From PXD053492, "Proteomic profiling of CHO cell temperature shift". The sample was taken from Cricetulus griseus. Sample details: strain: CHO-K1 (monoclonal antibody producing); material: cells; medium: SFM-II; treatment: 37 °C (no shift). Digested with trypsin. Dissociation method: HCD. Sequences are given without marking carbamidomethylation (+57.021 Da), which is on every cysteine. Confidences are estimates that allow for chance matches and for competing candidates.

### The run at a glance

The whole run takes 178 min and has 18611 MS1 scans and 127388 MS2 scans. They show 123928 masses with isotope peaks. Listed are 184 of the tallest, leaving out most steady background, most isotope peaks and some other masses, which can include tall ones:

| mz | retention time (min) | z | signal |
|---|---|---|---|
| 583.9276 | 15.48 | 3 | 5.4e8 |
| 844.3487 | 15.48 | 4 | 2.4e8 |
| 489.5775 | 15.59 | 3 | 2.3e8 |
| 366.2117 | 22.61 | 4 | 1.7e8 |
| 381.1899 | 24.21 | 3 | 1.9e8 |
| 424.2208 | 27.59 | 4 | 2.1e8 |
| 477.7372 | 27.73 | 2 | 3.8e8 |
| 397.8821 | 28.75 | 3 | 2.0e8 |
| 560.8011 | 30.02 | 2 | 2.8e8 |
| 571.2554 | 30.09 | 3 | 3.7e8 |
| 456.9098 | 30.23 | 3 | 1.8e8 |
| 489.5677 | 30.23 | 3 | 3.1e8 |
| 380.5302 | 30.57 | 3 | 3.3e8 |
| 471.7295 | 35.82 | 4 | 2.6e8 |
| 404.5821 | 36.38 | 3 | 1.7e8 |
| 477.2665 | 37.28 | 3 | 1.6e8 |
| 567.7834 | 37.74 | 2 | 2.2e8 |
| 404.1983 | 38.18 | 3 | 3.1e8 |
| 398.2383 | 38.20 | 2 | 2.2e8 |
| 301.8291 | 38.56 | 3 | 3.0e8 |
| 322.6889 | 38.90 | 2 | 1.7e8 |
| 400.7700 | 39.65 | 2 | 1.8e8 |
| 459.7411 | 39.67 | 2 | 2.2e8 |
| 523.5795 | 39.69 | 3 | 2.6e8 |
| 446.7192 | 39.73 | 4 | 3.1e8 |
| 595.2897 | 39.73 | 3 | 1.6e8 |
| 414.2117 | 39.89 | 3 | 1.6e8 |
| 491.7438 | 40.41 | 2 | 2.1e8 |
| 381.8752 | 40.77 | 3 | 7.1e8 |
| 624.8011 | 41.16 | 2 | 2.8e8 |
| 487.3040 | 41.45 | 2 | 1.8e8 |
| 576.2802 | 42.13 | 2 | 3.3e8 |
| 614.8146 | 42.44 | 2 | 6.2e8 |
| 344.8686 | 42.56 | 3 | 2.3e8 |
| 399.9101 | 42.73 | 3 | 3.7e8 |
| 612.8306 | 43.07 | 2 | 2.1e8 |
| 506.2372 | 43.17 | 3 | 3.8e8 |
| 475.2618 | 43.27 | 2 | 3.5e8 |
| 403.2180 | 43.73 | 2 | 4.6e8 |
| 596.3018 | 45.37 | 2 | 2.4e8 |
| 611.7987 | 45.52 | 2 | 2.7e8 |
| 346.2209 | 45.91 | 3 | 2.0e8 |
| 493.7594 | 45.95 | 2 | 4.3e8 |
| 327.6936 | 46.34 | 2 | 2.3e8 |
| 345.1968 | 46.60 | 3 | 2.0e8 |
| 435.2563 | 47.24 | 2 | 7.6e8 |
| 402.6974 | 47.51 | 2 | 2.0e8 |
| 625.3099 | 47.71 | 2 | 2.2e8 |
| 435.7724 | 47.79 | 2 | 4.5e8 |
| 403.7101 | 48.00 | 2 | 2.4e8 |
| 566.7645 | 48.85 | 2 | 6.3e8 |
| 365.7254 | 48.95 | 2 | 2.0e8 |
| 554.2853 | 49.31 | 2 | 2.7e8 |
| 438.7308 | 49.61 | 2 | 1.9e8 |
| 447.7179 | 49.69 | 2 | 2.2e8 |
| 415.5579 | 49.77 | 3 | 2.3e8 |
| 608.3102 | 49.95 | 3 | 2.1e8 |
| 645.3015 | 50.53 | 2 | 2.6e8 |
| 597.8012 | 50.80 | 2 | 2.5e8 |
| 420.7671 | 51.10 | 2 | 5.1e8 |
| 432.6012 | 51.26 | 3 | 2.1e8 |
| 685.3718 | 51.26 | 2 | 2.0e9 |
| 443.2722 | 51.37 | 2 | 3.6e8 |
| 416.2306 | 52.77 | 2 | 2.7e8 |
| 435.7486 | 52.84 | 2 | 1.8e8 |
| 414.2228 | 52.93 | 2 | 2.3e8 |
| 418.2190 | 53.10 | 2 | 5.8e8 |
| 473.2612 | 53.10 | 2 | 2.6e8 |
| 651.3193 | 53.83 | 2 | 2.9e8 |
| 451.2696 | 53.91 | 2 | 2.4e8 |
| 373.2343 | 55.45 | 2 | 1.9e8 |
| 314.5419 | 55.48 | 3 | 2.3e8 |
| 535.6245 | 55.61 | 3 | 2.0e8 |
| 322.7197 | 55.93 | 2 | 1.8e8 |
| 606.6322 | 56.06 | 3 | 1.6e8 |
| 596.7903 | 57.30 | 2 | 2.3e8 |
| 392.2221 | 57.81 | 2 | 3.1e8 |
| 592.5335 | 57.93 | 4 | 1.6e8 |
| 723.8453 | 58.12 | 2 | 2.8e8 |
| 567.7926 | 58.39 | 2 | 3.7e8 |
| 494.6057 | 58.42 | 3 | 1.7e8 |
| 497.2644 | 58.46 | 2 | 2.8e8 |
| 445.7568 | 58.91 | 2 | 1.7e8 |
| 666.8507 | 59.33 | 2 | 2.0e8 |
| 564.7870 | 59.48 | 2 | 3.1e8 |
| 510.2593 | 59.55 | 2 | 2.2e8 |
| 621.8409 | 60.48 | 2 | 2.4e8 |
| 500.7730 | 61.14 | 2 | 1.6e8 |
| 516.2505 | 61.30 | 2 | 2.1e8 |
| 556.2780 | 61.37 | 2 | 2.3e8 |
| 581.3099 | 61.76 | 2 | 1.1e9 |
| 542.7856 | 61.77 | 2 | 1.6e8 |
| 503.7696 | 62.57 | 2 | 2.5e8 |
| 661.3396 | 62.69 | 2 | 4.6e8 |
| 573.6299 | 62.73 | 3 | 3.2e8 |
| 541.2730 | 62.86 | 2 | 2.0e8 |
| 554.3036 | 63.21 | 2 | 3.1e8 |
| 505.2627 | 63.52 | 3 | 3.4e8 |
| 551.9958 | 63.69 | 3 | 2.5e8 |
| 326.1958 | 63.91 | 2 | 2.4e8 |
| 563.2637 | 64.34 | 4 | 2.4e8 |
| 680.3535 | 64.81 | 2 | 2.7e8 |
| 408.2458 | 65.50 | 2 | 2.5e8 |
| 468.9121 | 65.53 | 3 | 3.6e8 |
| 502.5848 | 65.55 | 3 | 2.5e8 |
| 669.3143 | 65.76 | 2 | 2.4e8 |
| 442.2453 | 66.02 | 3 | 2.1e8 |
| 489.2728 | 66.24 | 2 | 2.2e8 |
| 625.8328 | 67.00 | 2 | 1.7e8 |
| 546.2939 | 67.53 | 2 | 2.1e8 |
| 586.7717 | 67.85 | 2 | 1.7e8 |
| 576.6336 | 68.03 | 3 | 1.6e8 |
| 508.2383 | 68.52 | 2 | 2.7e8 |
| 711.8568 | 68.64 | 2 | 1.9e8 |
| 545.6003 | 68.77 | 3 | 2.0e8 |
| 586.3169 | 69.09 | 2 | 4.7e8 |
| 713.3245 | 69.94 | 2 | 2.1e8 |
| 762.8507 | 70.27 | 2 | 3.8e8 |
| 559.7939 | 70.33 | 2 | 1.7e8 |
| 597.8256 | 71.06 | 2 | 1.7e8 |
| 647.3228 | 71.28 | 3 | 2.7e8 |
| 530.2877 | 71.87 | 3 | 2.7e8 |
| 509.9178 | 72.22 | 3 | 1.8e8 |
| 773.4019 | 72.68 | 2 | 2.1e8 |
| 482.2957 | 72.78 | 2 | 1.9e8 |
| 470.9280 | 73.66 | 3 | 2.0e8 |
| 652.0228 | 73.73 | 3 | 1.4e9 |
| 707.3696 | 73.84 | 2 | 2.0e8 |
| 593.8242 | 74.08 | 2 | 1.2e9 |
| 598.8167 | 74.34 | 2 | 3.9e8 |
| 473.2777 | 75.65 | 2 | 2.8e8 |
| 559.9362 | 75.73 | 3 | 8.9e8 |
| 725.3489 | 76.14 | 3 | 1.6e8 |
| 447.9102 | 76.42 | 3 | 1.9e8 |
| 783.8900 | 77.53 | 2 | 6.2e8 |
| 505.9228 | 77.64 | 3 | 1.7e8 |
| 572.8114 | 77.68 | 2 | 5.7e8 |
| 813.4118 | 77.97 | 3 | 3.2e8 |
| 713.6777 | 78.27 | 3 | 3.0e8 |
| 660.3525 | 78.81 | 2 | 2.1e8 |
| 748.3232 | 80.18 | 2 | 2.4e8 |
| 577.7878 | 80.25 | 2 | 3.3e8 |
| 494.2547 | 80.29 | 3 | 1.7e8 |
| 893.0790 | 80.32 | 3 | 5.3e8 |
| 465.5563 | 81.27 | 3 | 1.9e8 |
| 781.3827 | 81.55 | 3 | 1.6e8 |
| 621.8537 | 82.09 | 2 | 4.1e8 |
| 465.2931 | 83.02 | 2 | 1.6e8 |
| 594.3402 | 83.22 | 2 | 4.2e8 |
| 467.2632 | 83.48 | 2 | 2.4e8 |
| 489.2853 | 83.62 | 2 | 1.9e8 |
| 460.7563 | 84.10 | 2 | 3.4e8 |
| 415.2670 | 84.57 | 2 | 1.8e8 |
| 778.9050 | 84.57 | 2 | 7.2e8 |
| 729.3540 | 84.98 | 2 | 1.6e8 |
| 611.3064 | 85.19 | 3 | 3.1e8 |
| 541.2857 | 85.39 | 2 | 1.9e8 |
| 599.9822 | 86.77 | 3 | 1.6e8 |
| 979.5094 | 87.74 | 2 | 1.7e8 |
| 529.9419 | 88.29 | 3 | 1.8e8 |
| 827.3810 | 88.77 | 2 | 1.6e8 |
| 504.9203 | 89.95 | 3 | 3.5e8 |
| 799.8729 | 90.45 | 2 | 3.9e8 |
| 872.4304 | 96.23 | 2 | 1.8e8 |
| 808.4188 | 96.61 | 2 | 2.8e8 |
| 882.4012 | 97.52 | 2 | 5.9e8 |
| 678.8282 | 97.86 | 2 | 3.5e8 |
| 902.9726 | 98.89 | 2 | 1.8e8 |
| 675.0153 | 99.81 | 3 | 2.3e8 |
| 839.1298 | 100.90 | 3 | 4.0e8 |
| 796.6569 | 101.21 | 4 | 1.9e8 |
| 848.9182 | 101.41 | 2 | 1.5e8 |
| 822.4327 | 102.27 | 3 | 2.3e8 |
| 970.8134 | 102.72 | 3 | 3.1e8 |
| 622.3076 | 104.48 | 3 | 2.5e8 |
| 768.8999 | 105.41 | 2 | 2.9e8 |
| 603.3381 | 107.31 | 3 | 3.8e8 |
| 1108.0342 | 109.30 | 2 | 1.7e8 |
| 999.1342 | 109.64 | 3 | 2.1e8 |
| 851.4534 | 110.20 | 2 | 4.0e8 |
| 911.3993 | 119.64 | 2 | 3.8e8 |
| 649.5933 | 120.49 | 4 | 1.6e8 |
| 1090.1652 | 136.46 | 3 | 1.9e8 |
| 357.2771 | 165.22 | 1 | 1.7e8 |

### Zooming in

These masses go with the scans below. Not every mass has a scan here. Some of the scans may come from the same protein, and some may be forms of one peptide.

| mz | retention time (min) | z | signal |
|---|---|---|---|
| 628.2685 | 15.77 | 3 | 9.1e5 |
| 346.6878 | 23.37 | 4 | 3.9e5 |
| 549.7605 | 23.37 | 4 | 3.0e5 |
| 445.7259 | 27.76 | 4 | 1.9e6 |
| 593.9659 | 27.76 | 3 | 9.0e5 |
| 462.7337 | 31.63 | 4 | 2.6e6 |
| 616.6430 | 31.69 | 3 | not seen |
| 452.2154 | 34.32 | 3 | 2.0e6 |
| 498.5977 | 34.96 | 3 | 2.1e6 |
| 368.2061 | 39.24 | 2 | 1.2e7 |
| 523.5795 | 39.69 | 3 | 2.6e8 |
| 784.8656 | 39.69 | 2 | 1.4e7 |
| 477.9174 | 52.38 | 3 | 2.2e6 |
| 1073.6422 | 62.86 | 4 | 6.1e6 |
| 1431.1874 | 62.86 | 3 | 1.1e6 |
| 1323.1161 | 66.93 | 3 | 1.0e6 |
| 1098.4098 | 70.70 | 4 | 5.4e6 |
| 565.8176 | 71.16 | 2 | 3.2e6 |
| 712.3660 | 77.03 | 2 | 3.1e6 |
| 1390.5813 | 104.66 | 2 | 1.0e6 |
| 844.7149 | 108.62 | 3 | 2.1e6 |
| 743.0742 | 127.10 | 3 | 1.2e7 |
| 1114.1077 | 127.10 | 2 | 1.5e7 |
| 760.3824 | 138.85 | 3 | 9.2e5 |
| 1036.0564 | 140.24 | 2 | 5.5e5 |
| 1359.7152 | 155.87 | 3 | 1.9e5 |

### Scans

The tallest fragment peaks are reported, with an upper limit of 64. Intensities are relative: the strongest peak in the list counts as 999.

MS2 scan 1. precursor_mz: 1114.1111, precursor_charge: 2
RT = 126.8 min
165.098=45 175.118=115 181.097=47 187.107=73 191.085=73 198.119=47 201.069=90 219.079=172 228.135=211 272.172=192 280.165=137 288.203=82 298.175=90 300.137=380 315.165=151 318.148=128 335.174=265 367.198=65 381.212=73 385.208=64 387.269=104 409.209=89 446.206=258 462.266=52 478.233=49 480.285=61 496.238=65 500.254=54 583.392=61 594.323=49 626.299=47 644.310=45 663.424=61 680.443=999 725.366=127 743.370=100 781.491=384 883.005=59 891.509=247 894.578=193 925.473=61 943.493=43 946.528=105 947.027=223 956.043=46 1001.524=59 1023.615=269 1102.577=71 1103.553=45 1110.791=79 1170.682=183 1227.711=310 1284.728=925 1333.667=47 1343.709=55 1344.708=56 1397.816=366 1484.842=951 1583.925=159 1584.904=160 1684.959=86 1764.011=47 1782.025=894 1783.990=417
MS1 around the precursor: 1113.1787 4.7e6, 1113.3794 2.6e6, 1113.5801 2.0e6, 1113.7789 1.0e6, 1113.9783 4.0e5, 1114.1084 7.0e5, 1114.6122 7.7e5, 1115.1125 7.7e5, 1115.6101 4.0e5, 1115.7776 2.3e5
First choice: MSVQPTVSLGGFEITPPVVLR (prob. 99%)
Peak identities:
175.12,y1
288.20,y2
387.27,y3
583.39,y5
680.44,y6
781.49,y7
894.58,y8
1023.62,y9
1170.68,y10
1227.71,y11
1284.73,y12
1397.82,y13
1484.84,y14
1583.93,y15
1684.96,y16
1782.03,y17
891.51,y17++
219.08,b2
318.15,b3
446.21,b4
644.31,b6
743.37,b7
943.49,b9
663.42,y6-NH3
1764.01,y17-H2O
883.01,y17-NH3++
946.53,y18-H2O++
947.03,y18-NH3++
201.07,b2-H2O
300.14,b3-H2O
626.30,b6-H2O
725.37,b7-H2O
925.47,b9-H2O
191.09,a2
187.11,int. SV
228.14,int. VQ
280.17,int. PTV-H2O
298.18,int. PTV
315.17,int. SVQ
385.21,int. PTVS

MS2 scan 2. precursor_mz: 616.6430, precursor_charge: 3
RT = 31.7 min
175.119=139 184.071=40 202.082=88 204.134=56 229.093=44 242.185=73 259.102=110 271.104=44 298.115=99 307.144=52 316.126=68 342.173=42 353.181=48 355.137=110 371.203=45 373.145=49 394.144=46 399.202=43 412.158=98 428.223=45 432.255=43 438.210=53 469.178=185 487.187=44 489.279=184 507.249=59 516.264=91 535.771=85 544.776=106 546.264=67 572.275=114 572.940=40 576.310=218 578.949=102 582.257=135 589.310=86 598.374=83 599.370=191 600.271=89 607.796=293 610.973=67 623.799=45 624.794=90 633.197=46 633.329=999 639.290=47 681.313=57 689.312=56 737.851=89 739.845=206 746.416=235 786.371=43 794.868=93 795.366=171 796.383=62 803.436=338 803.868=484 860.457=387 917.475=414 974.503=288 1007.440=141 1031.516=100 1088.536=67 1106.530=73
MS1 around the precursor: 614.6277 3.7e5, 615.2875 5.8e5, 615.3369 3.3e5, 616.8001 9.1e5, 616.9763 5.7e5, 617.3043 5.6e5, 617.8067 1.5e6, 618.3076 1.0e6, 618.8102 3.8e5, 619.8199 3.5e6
First choice: LKQTENAFSPSRPGCR (prob. 90%)
Peak identities:
175.12,y1
624.79,y11++
689.31,y12++
739.85,y13++
803.87,y14++
578.95,y15+++
242.19,b2
794.87,y14-H2O++
795.37,y14-NH3++
610.97,precursor-NH3+++

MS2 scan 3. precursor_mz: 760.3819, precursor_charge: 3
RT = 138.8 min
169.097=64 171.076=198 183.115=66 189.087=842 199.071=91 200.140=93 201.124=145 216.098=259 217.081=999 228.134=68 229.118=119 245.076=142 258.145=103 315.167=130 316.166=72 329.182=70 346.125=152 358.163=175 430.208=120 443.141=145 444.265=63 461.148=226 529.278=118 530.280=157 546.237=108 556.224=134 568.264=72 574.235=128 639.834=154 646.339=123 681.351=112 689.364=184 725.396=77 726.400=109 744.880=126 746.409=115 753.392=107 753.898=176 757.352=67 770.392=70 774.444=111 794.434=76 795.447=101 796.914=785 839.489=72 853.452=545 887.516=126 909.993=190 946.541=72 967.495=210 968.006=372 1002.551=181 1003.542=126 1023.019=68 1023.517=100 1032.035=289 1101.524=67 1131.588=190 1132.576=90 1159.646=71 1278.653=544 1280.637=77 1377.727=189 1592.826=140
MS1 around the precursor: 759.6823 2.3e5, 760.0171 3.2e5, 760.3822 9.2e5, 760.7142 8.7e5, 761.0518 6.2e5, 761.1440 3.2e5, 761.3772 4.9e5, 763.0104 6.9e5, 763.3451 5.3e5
First choice: SEEDLLSQVFEDIKQELEK (prob. 99%)
Peak identities:
646.34,y5
774.44,y6
887.52,y7
444.27,y7++
1002.55,y8
1131.59,y9
1278.65,y10
639.83,y10++
1377.73,y11
689.36,y11++
753.39,y12++
1592.83,y13
796.91,y13++
853.45,y14++
909.99,y15++
967.50,y16++
1032.04,y17++
217.08,b2
346.13,b3
461.15,b4
574.24,b5
258.15,y2-H2O
315.17,y5-NH3++
744.88,y12-NH3++
1023.02,y17-H2O++
1023.52,y17-NH3++
199.07,b2-H2O
443.14,b4-H2O
556.22,b5-H2O
189.09,a2
546.24,a5
200.14,int. QV-CO
201.12,int. LS
216.10,int. SQ
228.13,int. QV
229.12,int. DL
245.08,int. ED
329.18,int. LSQ
358.16,int. EDL
753.90,y12++ 13C

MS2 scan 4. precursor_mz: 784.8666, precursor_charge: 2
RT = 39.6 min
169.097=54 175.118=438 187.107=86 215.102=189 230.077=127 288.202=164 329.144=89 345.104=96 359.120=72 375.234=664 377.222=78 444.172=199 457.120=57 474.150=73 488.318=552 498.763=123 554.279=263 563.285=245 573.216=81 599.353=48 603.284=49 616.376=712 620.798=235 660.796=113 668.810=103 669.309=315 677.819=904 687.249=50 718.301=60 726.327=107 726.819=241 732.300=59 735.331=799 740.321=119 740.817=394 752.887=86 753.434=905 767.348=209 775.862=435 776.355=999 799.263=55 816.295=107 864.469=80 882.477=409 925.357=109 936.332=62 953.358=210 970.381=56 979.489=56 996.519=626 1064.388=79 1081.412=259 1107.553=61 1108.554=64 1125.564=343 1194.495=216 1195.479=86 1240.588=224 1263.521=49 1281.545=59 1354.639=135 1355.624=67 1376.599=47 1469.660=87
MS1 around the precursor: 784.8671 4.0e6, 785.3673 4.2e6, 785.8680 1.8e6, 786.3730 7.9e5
First choice: VDNDENEHQLSLR (prob. 99%)
Peak identities:
175.12,y1
288.20,y2
375.23,y3
488.32,y4
616.38,y5
753.43,y6
377.22,y6++
882.48,y7
996.52,y8
498.76,y8++
1125.56,y9
563.29,y9++
1240.59,y10
620.80,y10++
1354.64,y11
677.82,y11++
1469.66,y12
735.33,y12++
215.10,b2
329.14,b3
444.17,b4
573.22,b5
816.30,b7
953.36,b8
1081.41,b9
1194.50,b10
599.35,y5-NH3
864.47,y7-H2O
979.49,y8-NH3
1107.55,y9-H2O
554.28,y9-H2O++
668.81,y11-H2O++
669.31,y11-NH3++
726.33,y12-H2O++
726.82,y12-NH3++
936.33,b8-NH3
1064.39,b9-NH3
1263.52,b11-H2O
1376.60,b12-H2O
187.11,a2
925.36,a8
775.86,precursor-H2O++
776.36,precursor-NH3++
230.08,int. DN
345.10,int. DND
359.12,int. NDE
1108.55,y9-H2O 13C

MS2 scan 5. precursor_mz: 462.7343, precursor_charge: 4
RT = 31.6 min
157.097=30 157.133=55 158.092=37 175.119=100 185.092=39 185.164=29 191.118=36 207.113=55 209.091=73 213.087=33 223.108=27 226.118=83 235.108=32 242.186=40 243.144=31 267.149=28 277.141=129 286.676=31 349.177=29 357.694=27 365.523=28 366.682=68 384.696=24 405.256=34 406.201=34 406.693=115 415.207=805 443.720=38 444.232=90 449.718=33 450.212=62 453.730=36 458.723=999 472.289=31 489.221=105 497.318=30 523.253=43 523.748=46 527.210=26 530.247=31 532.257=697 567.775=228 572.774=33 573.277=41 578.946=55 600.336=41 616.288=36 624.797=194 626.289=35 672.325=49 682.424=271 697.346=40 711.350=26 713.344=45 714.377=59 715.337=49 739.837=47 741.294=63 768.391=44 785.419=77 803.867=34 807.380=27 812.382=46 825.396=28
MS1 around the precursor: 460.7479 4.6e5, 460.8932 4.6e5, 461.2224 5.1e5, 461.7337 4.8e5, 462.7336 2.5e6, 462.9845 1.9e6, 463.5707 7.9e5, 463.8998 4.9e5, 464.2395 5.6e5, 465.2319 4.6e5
The same neutral mass as scan 2, in a different charge state and at about the same time. Recurring here: scan 2's b2, y1, y11++, y13++, y14++ and y15+++.
First choice: LKQTENAFSPSRPGCR (prob. 99%)
Peak identities:
175.12,y1
489.22,y4
366.68,y6++
415.21,y7++
277.14,y7+++
458.72,y8++
532.26,y9++
567.78,y10++
624.80,y11++
739.84,y13++
803.87,y14++
578.95,y15+++
242.19,b2
600.34,b5
714.38,b6
357.69,b6++
785.42,b7
158.09,y1-NH3
715.34,y6-NH3
812.38,y7-NH3
406.20,y7-H2O++
406.69,y7-NH3++
449.72,y8-H2O++
450.21,y8-NH3++
523.25,y9-H2O++
523.75,y9-NH3++
616.29,y11-NH3++
697.35,b6-NH3
349.18,b6-NH3++
768.39,b7-NH3
384.70,b7-NH3++
157.10,int. SP-CO
185.09,int. SP
207.11,int. FS-CO
235.11,int. FS

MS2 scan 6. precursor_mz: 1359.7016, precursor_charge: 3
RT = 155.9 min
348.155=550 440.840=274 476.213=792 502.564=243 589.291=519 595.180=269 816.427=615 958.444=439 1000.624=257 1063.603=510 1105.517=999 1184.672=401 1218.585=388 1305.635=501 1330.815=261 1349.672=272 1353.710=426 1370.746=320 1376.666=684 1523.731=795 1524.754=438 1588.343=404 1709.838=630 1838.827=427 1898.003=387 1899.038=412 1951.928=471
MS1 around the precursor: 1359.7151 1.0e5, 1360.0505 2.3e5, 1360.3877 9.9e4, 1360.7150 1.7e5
First choice: unknown

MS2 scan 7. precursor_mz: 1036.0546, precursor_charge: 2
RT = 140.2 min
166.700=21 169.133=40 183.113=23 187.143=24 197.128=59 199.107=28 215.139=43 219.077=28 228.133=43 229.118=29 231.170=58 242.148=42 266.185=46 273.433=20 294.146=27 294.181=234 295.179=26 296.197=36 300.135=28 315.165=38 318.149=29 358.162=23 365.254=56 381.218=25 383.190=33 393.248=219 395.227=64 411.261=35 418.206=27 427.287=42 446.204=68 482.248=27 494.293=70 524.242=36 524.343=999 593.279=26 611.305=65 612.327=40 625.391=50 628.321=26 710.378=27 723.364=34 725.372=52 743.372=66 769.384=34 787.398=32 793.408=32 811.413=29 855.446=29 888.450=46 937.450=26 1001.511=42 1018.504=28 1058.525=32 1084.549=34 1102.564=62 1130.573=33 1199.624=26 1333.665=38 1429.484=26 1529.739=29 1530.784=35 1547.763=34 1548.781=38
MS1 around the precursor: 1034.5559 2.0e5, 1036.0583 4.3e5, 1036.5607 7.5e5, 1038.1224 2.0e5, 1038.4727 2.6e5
Compared with scan 1, this peptide measures about 156.11 Da lighter. Shared peaks include that scan's b2, b3, b4 and b7. Shifted by that mass: that scan's y5 to 427.29 (y4 here), y6 to 524.34 (y5 here), y7 to 625.39 (y6 here).
First choice: MSVQPTVSLGGFEITPPVVL (prob. 90%)
Peak identities:
231.17,y2
427.29,y4
524.34,y5
625.39,y6
219.08,b2
318.15,b3
446.20,b4
743.37,b7
1333.67,b13
1547.76,b15
300.14,b3-H2O
725.37,b7-H2O
1529.74,b15-H2O
169.13,int. PV-CO
187.14,int. IT-CO
197.13,int. PV
199.11,int. PT
215.14,int. IT
228.13,int. VQ
294.18,int. PPV
296.20,int. PVV
315.17,int. SVQ
393.25,int. PPVV
395.23,int. TPPV

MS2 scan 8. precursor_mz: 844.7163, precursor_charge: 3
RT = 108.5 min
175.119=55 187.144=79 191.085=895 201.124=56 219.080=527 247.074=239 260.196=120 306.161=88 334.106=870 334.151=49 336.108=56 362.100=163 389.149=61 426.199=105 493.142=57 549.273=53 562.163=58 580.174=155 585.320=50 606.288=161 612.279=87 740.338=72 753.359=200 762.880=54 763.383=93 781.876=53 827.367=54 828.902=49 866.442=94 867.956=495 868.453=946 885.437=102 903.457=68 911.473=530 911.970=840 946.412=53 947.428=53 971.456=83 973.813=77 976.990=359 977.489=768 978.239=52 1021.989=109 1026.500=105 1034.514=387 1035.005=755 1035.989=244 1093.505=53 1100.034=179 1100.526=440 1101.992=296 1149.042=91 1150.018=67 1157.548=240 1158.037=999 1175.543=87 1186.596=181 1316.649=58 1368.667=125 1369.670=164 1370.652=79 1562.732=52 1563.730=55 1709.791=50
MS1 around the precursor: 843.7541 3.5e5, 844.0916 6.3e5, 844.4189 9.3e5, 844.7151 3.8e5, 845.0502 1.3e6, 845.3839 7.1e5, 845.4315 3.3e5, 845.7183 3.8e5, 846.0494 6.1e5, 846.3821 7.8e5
First choice: SMDMDMSPLRPQNYLFGCELK (prob. 99%)
Peak identities:
260.20,y2
549.27,y4
606.29,y5
753.36,y6
866.44,y7
1368.67,y11
762.88,y12++
867.96,y14++
911.47,y15++
976.99,y16++
1034.51,y17++
1100.03,y18++
1157.55,y19++
219.08,b2
334.11,b3
580.17,b5
1149.04,y19-NH3++
562.16,b5-H2O
191.09,a2
247.07,int. MD
362.10,int. DMD
493.14,int. MDMD
763.38,int. PQNYLF
868.45,y14++ 13C
911.97,y15++ 13C
977.49,y16++ 13C
1369.67,y11 13C

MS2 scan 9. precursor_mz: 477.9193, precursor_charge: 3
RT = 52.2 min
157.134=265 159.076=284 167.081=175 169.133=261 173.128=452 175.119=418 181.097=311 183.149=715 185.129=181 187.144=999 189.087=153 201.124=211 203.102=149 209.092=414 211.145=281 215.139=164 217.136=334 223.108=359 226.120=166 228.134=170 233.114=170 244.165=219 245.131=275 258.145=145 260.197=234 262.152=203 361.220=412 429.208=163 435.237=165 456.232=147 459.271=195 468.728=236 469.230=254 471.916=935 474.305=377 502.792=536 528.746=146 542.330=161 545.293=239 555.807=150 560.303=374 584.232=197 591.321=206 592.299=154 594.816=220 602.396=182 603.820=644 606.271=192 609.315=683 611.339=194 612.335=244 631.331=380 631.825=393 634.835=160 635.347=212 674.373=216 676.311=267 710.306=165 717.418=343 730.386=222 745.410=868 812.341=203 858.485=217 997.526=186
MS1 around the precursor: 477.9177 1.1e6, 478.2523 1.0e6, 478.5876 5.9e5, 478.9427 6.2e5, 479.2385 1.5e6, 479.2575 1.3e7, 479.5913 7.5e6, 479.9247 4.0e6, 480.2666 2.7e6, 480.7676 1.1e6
First choice: QPSDSSIDKLVSR (prob. 99%)
Peak identities:
175.12,y1
262.15,y2
361.22,y3
474.31,y4
602.40,y5
717.42,y6
459.27,y8++
502.79,y9++
560.30,y10++
603.82,y11++
226.12,b2
594.82,y11-H2O++
209.09,b2-NH3
584.23,b6-H2O
812.34,b8-H2O
471.92,precursor-H2O+++

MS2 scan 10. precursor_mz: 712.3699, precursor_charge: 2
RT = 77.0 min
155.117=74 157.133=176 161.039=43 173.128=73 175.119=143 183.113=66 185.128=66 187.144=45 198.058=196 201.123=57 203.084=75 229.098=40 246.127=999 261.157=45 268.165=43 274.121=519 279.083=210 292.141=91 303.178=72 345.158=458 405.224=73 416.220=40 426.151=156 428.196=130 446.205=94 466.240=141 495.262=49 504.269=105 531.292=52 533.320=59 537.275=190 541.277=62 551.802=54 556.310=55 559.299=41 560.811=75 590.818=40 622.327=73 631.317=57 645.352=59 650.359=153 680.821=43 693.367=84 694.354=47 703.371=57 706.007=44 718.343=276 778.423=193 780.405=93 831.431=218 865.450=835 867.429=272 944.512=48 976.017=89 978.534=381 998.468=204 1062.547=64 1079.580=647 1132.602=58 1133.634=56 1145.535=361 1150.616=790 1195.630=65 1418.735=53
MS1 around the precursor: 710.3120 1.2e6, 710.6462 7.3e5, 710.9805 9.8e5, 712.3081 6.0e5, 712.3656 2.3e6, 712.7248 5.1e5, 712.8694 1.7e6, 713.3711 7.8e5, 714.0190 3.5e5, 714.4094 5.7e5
First choice: CLATLSQIAYQR (prob. 99%)
Peak identities:
175.12,y1
303.18,y2
466.24,y3
537.28,y4
650.36,y5
778.42,y6
865.45,y7
978.53,y8
1079.58,y9
1150.62,y10
274.12,b2
345.16,b3
446.21,b4
1062.55,y9-NH3
531.29,y9-H2O++
1132.60,y10-H2O
428.20,b4-H2O
541.28,b5-H2O
246.13,a2
703.37,precursor-H2O++
157.13,int. LA-CO
173.13,int. LS-CO
183.11,int. LS-H2O
185.13,int. LA
201.12,int. LS
Probable second peptide in the scan: M(+15.99)MFMSSATAFQR [z=2] - b2 279.08, b3 426.15, y5 622.33, y6 693.37, y8 867.43, y9 998.47, y10 1145.54

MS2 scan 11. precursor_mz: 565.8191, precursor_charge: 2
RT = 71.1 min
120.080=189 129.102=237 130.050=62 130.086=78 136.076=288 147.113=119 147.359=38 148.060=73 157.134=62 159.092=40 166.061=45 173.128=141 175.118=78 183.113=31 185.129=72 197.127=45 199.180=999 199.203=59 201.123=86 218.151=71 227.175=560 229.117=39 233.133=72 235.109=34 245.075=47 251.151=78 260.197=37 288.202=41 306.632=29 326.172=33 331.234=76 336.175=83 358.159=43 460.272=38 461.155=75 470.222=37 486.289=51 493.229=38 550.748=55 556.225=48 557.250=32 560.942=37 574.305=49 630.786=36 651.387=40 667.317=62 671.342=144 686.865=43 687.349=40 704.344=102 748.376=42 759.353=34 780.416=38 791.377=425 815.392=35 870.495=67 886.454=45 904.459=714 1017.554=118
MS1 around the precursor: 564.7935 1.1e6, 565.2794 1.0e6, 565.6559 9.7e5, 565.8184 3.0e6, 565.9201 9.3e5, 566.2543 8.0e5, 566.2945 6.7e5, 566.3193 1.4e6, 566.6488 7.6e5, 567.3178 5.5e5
First choice: LLLSEDEIAK (prob. 99%)
Peak identities:
147.11,y1
218.15,y2
331.23,y3
460.27,y4
704.34,y6
791.38,y7
904.46,y8
1017.55,y9
227.18,b2
129.10,y1-H2O
130.09,y1-NH3
201.12,y2-NH3
886.45,y8-H2O
199.18,a2
157.13,int. IA-CO
185.13,int. IA
245.08,int. ED
358.16,int. DEI
461.16,int. SEDE

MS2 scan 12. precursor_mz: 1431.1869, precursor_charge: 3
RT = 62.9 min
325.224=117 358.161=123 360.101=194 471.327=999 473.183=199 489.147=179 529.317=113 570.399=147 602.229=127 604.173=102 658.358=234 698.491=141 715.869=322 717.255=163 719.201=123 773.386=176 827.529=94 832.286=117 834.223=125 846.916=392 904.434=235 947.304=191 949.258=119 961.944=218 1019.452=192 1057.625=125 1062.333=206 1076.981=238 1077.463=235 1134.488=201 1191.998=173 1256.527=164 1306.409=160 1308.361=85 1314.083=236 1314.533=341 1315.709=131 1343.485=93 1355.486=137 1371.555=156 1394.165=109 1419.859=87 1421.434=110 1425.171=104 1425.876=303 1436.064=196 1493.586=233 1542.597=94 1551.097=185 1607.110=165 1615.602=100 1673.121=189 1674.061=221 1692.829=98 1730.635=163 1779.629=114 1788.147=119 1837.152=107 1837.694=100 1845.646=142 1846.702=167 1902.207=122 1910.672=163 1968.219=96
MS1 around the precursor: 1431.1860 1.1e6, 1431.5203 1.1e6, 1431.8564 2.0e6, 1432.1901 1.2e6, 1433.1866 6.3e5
First choice: IDEDEDDDDEDDEDDEDDDDDDFDDEETEEKVPVKK (prob. 99%)
Peak identities:
471.33,y4
570.40,y5
698.49,y6
827.53,y7
1057.63,y9
529.32,y9++
1315.71,y11
658.36,y11++
715.87,y12++
773.39,y13++
1692.83,y14
846.92,y14++
904.43,y15++
961.94,y16++
1019.45,y17++
1076.98,y18++
1134.49,y19++
1192.00,y20++
1256.53,y21++
1371.56,y23++
1436.06,y24++
1493.59,y25++
1551.10,y26++
1615.60,y27++
1673.12,y28++
1730.64,y29++
1788.15,y30++
1845.65,y31++
358.16,b3
473.18,b4
602.23,b5
717.26,b6
832.29,b7
947.30,b8
1062.33,b9
1306.41,b11
1421.43,b12
1542.60,y26-NH3++
1607.11,y27-NH3++
1779.63,y30-NH3++
1837.15,y31-NH3++
1425.17,precursor-H2O+++
325.22,int. KVP
360.10,int. DED
489.15,int. DEDE

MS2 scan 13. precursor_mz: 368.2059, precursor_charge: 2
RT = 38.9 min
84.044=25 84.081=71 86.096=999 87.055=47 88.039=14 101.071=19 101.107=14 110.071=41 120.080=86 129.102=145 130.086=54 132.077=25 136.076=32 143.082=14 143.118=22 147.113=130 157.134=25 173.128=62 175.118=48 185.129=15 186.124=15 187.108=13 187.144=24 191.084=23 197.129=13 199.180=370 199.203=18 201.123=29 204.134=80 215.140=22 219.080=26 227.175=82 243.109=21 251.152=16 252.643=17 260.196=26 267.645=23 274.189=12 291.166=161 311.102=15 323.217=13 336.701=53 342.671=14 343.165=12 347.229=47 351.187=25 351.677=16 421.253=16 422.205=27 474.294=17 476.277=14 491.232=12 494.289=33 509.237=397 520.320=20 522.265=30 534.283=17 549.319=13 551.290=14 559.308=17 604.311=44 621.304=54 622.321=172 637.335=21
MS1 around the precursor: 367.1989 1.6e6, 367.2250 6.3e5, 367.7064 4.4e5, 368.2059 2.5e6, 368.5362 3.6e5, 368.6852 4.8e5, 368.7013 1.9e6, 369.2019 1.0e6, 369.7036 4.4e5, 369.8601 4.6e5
First choice: LLSMSGK (prob. 99%)
Peak identities:
147.11,y1
204.13,y2
291.17,y3
422.21,y4
509.24,y5
622.32,y6
227.18,b2
129.10,y1-H2O
130.09,y1-NH3
186.12,y2-H2O
187.11,y2-NH3
491.23,y5-H2O
604.31,y6-H2O
199.18,a2
173.13,int. LS-CO
191.08,int. SM-CO
201.12,int. LS
219.08,int. SM
84.08,imm(K-NH3)
86.10,imm(L/I)
101.11,imm(K)

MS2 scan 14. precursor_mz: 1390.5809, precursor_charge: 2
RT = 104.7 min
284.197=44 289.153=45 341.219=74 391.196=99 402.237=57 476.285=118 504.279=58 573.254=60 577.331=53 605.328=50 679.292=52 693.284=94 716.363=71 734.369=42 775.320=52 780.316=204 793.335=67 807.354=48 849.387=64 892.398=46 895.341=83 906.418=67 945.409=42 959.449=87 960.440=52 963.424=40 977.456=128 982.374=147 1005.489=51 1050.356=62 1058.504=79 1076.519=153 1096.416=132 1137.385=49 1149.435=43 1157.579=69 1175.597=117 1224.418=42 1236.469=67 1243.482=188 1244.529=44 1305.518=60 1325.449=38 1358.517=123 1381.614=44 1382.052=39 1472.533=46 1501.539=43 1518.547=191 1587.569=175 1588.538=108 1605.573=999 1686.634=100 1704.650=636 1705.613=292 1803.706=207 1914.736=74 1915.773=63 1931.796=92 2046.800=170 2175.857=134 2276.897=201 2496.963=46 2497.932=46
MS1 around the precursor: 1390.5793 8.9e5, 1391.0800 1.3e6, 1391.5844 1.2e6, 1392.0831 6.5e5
First choice: unknown

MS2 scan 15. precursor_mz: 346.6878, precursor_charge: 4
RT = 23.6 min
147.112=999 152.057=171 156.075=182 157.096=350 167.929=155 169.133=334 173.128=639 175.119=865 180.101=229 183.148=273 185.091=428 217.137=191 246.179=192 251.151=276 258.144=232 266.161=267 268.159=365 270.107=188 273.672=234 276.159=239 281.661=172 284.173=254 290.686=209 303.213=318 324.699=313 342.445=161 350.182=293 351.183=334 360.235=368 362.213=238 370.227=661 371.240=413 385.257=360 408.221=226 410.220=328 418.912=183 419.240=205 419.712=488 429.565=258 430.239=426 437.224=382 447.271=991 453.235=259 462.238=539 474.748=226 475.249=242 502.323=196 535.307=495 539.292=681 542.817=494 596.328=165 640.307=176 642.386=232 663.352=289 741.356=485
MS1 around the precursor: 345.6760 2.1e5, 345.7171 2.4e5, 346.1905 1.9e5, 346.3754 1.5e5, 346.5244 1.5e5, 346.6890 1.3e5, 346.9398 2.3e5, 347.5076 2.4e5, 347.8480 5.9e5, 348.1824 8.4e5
First choice: PSDLRPGDVSGKR (prob. 99%)
Peak identities:
175.12,y1
303.21,y2
360.24,y3
447.27,y4
273.67,y5++
408.22,y8++
542.82,y10++
362.21,y10+++
429.57,y12+++
185.09,b2
419.71,b8++
430.24,y4-NH3
351.18,y7-NH3++
157.10,a2
270.11,int. PGD

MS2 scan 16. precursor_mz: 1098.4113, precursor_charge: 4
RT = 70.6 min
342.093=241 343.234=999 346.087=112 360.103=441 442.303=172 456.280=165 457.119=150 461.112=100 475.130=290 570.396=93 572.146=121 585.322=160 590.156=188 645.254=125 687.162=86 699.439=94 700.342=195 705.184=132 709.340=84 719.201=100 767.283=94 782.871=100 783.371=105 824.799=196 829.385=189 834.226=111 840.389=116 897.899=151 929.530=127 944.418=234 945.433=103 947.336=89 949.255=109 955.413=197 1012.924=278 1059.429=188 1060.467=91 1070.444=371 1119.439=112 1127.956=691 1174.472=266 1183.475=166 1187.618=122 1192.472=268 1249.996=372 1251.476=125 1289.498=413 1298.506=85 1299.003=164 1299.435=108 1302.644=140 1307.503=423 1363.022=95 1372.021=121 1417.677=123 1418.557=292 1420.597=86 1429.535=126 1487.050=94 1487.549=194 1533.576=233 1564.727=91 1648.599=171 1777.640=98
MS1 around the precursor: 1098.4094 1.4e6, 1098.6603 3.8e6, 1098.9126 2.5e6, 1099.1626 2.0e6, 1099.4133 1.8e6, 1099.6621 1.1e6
First choice: VKIDEDEDDDDEDDEDDEDDDDDDFDDEETEEKVPVK (prob. 99%)
Peak identities:
343.23,y3
442.30,y4
570.40,y5
699.44,y6
929.53,y8
1187.62,y10
1302.64,y11
1417.68,y12
709.34,y12++
1564.73,y13
782.87,y13++
840.39,y14++
897.90,y15++
955.41,y16++
1012.92,y17++
1070.44,y18++
1127.96,y19++
1192.47,y20++
1250.00,y21++
1307.50,y22++
1372.02,y23++
1429.54,y24++
1487.05,y25++
456.28,b4
585.32,b5
700.34,b6
829.39,b7
944.42,b8
1174.47,b10
1289.50,b11
645.25,b11++
1418.56,b12
1533.58,b13
767.28,b13++
1648.60,b14
824.80,b14++
1777.64,b15
1119.44,y19-NH3++
1183.48,y20-H2O++
1298.51,y22-H2O++
1299.00,y22-NH3++
1363.02,y23-H2O++
342.09,int. DED-H2O
346.09,int. DDD
360.10,int. DED
461.11,int. DDDD
475.13,int. DEDD
783.37,y13++ 13C
1487.55,y25++ 13C

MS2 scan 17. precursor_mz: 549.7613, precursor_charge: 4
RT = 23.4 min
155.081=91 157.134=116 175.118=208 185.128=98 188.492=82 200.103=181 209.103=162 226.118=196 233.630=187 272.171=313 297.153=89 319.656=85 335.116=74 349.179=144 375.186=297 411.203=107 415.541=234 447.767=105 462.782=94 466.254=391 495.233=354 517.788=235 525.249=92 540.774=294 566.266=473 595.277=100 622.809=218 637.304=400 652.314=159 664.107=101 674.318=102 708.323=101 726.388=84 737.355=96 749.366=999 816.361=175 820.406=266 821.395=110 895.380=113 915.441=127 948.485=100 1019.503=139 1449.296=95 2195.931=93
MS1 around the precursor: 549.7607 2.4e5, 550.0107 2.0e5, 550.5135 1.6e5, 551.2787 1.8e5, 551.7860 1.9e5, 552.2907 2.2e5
First choice: AHSAGAAASGGGGPQAQAPGEPHGR (prob. 99%)
Peak identities:
175.12,y1
466.25,y4
233.63,y4++
652.31,y6
749.37,y7
375.19,y7++
820.41,y8
1019.50,y10
622.81,y12++
415.54,y12+++
915.44,y21++
209.10,b2
495.23,b6
566.27,b7
637.30,b8
525.25,b14++
155.08,int. GP
200.10,int. QA
226.12,int. PQ
297.15,int. PQA

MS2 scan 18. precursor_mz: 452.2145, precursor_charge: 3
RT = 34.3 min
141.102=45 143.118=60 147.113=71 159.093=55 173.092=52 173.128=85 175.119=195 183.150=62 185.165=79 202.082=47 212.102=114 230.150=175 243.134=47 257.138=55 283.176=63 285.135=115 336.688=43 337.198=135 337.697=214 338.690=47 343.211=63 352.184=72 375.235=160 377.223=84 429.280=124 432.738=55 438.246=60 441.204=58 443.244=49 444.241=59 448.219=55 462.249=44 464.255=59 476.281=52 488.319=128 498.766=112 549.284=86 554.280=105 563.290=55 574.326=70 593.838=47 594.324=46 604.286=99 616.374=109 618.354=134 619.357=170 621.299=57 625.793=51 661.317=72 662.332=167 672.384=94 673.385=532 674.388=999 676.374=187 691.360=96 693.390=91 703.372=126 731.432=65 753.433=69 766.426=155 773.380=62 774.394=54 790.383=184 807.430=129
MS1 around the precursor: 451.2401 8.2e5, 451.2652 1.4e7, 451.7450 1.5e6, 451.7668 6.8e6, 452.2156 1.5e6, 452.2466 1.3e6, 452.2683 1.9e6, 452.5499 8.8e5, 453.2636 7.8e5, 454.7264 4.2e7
Compared with scan 4, this peptide measures about 214.10 Da lighter. Shared peaks include scan 4's y1, y3, y4, y5, y6, y6++, y8++ and y9++.
First choice: NDENEHQLSLR (prob. 99%)
Peak identities:
175.12,y1
375.24,y3
488.32,y4
616.37,y5
753.43,y6
377.22,y6++
498.77,y8++
563.29,y9++
432.74,y7-H2O++
554.28,y9-H2O++
202.08,a2

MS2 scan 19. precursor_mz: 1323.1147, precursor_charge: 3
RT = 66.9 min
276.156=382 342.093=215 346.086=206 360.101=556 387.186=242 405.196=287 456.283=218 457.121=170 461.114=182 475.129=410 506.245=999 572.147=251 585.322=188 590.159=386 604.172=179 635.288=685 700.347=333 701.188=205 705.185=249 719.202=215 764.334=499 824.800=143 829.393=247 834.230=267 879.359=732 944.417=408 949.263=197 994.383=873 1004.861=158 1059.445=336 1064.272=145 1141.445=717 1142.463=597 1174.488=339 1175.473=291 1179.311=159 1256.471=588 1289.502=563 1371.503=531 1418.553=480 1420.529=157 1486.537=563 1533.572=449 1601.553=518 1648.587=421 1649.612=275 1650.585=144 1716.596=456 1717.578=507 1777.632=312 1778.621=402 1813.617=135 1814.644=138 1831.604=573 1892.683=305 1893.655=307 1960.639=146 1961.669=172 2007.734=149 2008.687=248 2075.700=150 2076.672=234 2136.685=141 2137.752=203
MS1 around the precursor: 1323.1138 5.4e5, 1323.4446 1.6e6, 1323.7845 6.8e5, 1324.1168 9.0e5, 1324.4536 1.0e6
Against scan 16, this peptide measures about 423.29 Da lighter. Recurring here: scan 16's b8, b10, b11, b12, b13, b14, b14++ and b15. Moved by the same mass: scan 16's y8 to 506.25 (y4 here), y10 to 764.33 (y6 here), y11 to 879.36 (y7 here), y12 to 994.38 (y8 here), y13 to 1141.45 (y9 here).
First choice: VKIDEDEDDDDEDDEDDEDDDDDDFDDEETEEK (prob. 99%)
Peak identities:
276.16,y2
405.20,y3
506.25,y4
635.29,y5
764.33,y6
879.36,y7
994.38,y8
1141.45,y9
1256.47,y10
1371.50,y11
1486.54,y12
1601.55,y13
1716.60,y14
1831.60,y15
1960.64,y16
2075.70,y17
456.28,b4
585.32,b5
700.35,b6
829.39,b7
944.42,b8
1059.45,b9
1174.49,b10
1289.50,b11
1418.55,b12
1533.57,b13
1648.59,b14
824.80,b14++
1777.63,b15
1892.68,b16
2007.73,b17
387.19,y3-H2O
1813.62,y15-H2O
342.09,int. DED-H2O
346.09,int. DDD
360.10,int. DED
461.11,int. DDDD
475.13,int. DEDD
1778.62,b15 13C

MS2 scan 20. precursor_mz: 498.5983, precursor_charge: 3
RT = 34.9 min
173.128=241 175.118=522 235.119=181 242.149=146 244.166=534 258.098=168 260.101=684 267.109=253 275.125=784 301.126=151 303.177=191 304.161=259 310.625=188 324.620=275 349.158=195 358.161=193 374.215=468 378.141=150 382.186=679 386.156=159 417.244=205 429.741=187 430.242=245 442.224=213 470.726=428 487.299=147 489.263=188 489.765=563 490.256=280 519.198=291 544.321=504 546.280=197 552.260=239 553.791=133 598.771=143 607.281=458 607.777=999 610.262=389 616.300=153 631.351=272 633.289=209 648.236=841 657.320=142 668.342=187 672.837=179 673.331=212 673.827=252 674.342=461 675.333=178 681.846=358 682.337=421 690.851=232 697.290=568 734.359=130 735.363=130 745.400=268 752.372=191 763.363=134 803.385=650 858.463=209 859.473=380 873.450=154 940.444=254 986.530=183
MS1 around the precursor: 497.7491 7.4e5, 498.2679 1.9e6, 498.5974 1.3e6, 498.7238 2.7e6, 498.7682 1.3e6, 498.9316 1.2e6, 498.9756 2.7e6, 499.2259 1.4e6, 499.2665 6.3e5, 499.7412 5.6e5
First choice: IQEHLQNSGLAQR (prob. 99%)
Peak identities:
175.12,y1
303.18,y2
374.22,y3
487.30,y4
544.32,y5
631.35,y6
745.40,y7
873.45,y8
986.53,y9
690.85,y12++
242.15,b2
553.79,y10-NH3++
681.85,y12-H2O++
682.34,y12-NH3++
Probable second peptide in the scan: HHEDEIQYHEQEIER [z=4] - b2 275.13, y2 304.16, y3 417.24, b5 648.24, y5 674.34, y6 803.39, y7 940.44

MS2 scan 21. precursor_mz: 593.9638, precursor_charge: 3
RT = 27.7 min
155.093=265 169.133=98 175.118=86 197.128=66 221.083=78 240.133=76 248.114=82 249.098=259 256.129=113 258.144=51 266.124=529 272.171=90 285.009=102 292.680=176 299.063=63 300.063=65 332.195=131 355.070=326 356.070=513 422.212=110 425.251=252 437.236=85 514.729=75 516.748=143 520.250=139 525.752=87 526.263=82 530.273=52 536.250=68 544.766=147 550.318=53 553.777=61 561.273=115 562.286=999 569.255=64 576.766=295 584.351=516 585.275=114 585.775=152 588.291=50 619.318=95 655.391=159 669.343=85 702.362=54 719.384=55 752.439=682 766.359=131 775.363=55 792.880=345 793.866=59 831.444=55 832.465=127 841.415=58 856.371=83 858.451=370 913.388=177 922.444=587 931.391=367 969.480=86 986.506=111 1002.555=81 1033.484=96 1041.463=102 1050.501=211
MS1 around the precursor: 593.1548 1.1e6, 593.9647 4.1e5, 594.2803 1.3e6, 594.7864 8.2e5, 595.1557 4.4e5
First choice: ADEKVDESGPPAPSKPR (prob. 90%)
Peak identities:
175.12,y1
272.17,y2
584.35,y5
292.68,y5++
655.39,y6
752.44,y7
425.25,y8++
619.32,y12++
931.39,b9
514.73,b10++
832.47,y8-NH3
856.37,b8-H2O
913.39,b9-H2O
588.29,precursor-NH3+++
256.13,int. APS

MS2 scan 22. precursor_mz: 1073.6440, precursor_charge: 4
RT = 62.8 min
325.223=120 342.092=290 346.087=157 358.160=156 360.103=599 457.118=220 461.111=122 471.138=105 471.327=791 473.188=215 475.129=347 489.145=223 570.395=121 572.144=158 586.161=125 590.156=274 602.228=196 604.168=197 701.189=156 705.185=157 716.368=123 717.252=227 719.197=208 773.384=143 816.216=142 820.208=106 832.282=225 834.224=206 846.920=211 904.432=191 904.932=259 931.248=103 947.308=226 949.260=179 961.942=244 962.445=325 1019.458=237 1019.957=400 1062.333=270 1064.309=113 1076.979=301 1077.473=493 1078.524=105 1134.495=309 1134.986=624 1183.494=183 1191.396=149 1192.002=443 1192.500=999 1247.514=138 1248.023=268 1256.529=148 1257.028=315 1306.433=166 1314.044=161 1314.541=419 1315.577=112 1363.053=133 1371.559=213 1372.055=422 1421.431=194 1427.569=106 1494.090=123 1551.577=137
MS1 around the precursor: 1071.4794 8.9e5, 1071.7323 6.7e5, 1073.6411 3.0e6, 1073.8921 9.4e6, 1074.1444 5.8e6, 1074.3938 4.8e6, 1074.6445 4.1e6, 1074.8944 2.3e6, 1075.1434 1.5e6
The same neutral mass as scan 12, in a different charge state and at about the same time. Shared peaks include that scan's y15++, y16++, y17++, y18++, y19++, y20++, y21++ and y23++.
First choice: IDEDEDDDDEDDEDDEDDDDDDFDDEETEEKVPVKK (prob. 99%)
Peak identities:
471.33,y4
570.40,y5
773.38,y13++
846.92,y14++
904.43,y15++
961.94,y16++
1019.46,y17++
1076.98,y18++
1134.50,y19++
1192.00,y20++
1256.53,y21++
1314.04,y22++
1371.56,y23++
358.16,b3
473.19,b4
602.23,b5
717.25,b6
832.28,b7
947.31,b8
1062.33,b9
1191.40,b10
1421.43,b12
1183.49,y20-NH3++
1247.51,y21-H2O++
1248.02,y21-NH3++
1363.05,y23-NH3++
1427.57,y24-NH3++
325.22,int. KVP
342.09,int. DED-H2O
346.09,int. DDD
360.10,int. DED
461.11,int. DDDD
475.13,int. DEDD
489.15,int. DEDE
904.93,y15++ 13C
962.45,y16++ 13C
1019.96,y17++ 13C
1077.47,y18++ 13C
1192.50,y20++ 13C
1257.03,y21++ 13C
1314.54,y22++ 13C
1372.06,y23++ 13C

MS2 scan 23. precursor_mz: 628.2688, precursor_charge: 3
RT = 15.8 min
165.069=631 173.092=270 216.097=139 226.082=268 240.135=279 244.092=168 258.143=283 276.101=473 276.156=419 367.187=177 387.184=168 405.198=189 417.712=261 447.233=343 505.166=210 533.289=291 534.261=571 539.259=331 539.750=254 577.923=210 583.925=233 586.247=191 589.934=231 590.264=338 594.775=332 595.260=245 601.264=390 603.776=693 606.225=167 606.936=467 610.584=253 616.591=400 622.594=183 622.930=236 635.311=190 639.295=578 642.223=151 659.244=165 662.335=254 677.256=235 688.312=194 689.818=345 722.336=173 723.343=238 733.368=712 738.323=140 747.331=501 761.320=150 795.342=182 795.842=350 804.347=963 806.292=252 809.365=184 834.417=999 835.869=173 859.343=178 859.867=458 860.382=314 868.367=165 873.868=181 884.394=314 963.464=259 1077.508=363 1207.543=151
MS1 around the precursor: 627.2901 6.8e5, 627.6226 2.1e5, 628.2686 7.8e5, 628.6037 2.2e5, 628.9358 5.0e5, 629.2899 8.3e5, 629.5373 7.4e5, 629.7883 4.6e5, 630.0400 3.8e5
First choice: M(+15.99)QNDTAENETAEKEEK (prob. 99%)
Peak identities:
276.16,y2
405.20,y3
533.29,y4
662.34,y5
733.37,y6
367.19,y6++
834.42,y7
417.71,y7++
963.46,y8
1077.51,y9
539.26,y9++
603.78,y10++
639.30,y11++
689.82,y12++
747.33,y13++
804.35,y14++
276.10,b2
505.17,b4
606.23,b5
677.26,b6
806.29,b7
258.14,y2-H2O
387.18,y3-H2O
594.78,y10-H2O++
595.26,y10-NH3++
738.32,y13-H2O++
795.34,y14-H2O++
795.84,y14-NH3++
859.87,y15-NH3++
659.24,b6-H2O
606.94,precursor-CH4SO+++
622.59,precursor-NH3+++
173.09,int. TA
216.10,int. EN-CO
226.08,int. EN-H2O
244.09,int. EN
622.93,precursor-NH3+++ 13C
Probable second peptide in the scan: IPEGDKDTGGTSSTSGSGAR [z=3] - y5 447.23, y6 534.26, y7 635.31, y8 722.34

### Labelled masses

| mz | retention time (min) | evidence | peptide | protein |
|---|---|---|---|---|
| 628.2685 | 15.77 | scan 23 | M(+15.99)QNDTAENETAEKEEK | Caldesmon 1 (A0A8C2M0J2) |
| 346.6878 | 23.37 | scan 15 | PSDLRPGDVSGKR | Caldesmon 1 (A0A8C2M0J2) |
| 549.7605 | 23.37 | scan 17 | AHSAGAAASGGGGPQAQAPGEPHGR | Mepce |
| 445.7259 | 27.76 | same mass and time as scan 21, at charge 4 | ADEKVDESGPPAPSKPR | Pds5a |
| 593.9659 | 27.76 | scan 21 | ADEKVDESGPPAPSKPR | Pds5a |
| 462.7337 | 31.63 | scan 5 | LKQTENAFSPSRPGCR | Caldesmon 1 (A0A8C2M0J2) |
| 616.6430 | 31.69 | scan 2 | LKQTENAFSPSRPGCR | Caldesmon 1 (A0A8C2M0J2) |
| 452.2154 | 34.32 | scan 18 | NDENEHQLSLR | Nucleophosmin (A0A8C2LDB4) |
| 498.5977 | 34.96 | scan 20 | IQEHLQNSGLAQR | Htt |
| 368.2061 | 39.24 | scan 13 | LLSMSGK | Nucleophosmin (A0A8C2LDB4) |
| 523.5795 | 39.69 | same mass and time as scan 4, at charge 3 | VDNDENEHQLSLR | Nucleophosmin (A0A8C2LDB4) |
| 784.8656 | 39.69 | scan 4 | VDNDENEHQLSLR | Nucleophosmin (A0A8C2LDB4) |
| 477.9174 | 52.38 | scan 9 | QPSDSSIDKLVSR | Htt |
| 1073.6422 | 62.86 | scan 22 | IDEDEDDDDEDDEDDEDDDDDDFDDEETEEKVPVKK | Nucleophosmin (A0A8C2LDB4) |
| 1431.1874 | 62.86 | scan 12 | IDEDEDDDDEDDEDDEDDDDDDFDDEETEEKVPVKK | Nucleophosmin (A0A8C2LDB4) |
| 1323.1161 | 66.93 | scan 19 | VKIDEDEDDDDEDDEDDEDDDDDDFDDEETEEK | Nucleophosmin (A0A8C2LDB4) |
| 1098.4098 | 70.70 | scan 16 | VKIDEDEDDDDEDDEDDEDDDDDDFDDEETEEKVPVK | Nucleophosmin (A0A8C2LDB4) |
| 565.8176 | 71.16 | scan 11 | LLLSEDEIAK | Ppcs |
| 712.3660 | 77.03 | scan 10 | CLATLSQIAYQR | Caldesmon 1 (A0A8C2M0J2) |
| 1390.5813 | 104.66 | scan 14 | unknown | - |
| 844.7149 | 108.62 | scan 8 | SMDMDMSPLRPQNYLFGCELK | Nucleophosmin (A0A8C2LDB4) |
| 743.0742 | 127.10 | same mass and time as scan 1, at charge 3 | MSVQPTVSLGGFEITPPVVLR | Nucleophosmin (A0A8C2LDB4) |
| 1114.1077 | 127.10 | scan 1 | MSVQPTVSLGGFEITPPVVLR | Nucleophosmin (A0A8C2LDB4) |
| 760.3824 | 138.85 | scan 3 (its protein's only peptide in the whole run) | SEEDLLSQVFEDIKQELEK | Nicotinamide riboside kinase 1 isoform X2 (A0A9J7JIQ8) (rests on one peptide) |
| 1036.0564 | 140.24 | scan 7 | MSVQPTVSLGGFEITPPVVL | Nucleophosmin (A0A8C2LDB4) |
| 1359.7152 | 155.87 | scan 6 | unknown | - |

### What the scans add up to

- Scans 1, 4, 7, 8, 12, 13, 16, 18, 19 and 22: 9 peptides of Nucleophosmin (LOC100761791, A0A8C2LDB4). These scans cover residues 4-24, 33-45, 81-101, 135-141 and 156-193 of its 292 residues.
- Scans 2, 5, 10, 15 and 23: 4 peptides of Caldesmon 1 (A0A8C2M0J2). These scans cover residues 12-23, 131-146, 240-255 and 501-513 of its 530 residues.
- Scans 9 and 20: 2 peptides of Huntingtin (Htt, A0A9J7J5N8). These scans cover residues 632-644 and 2034-2046 of its 3135 residues.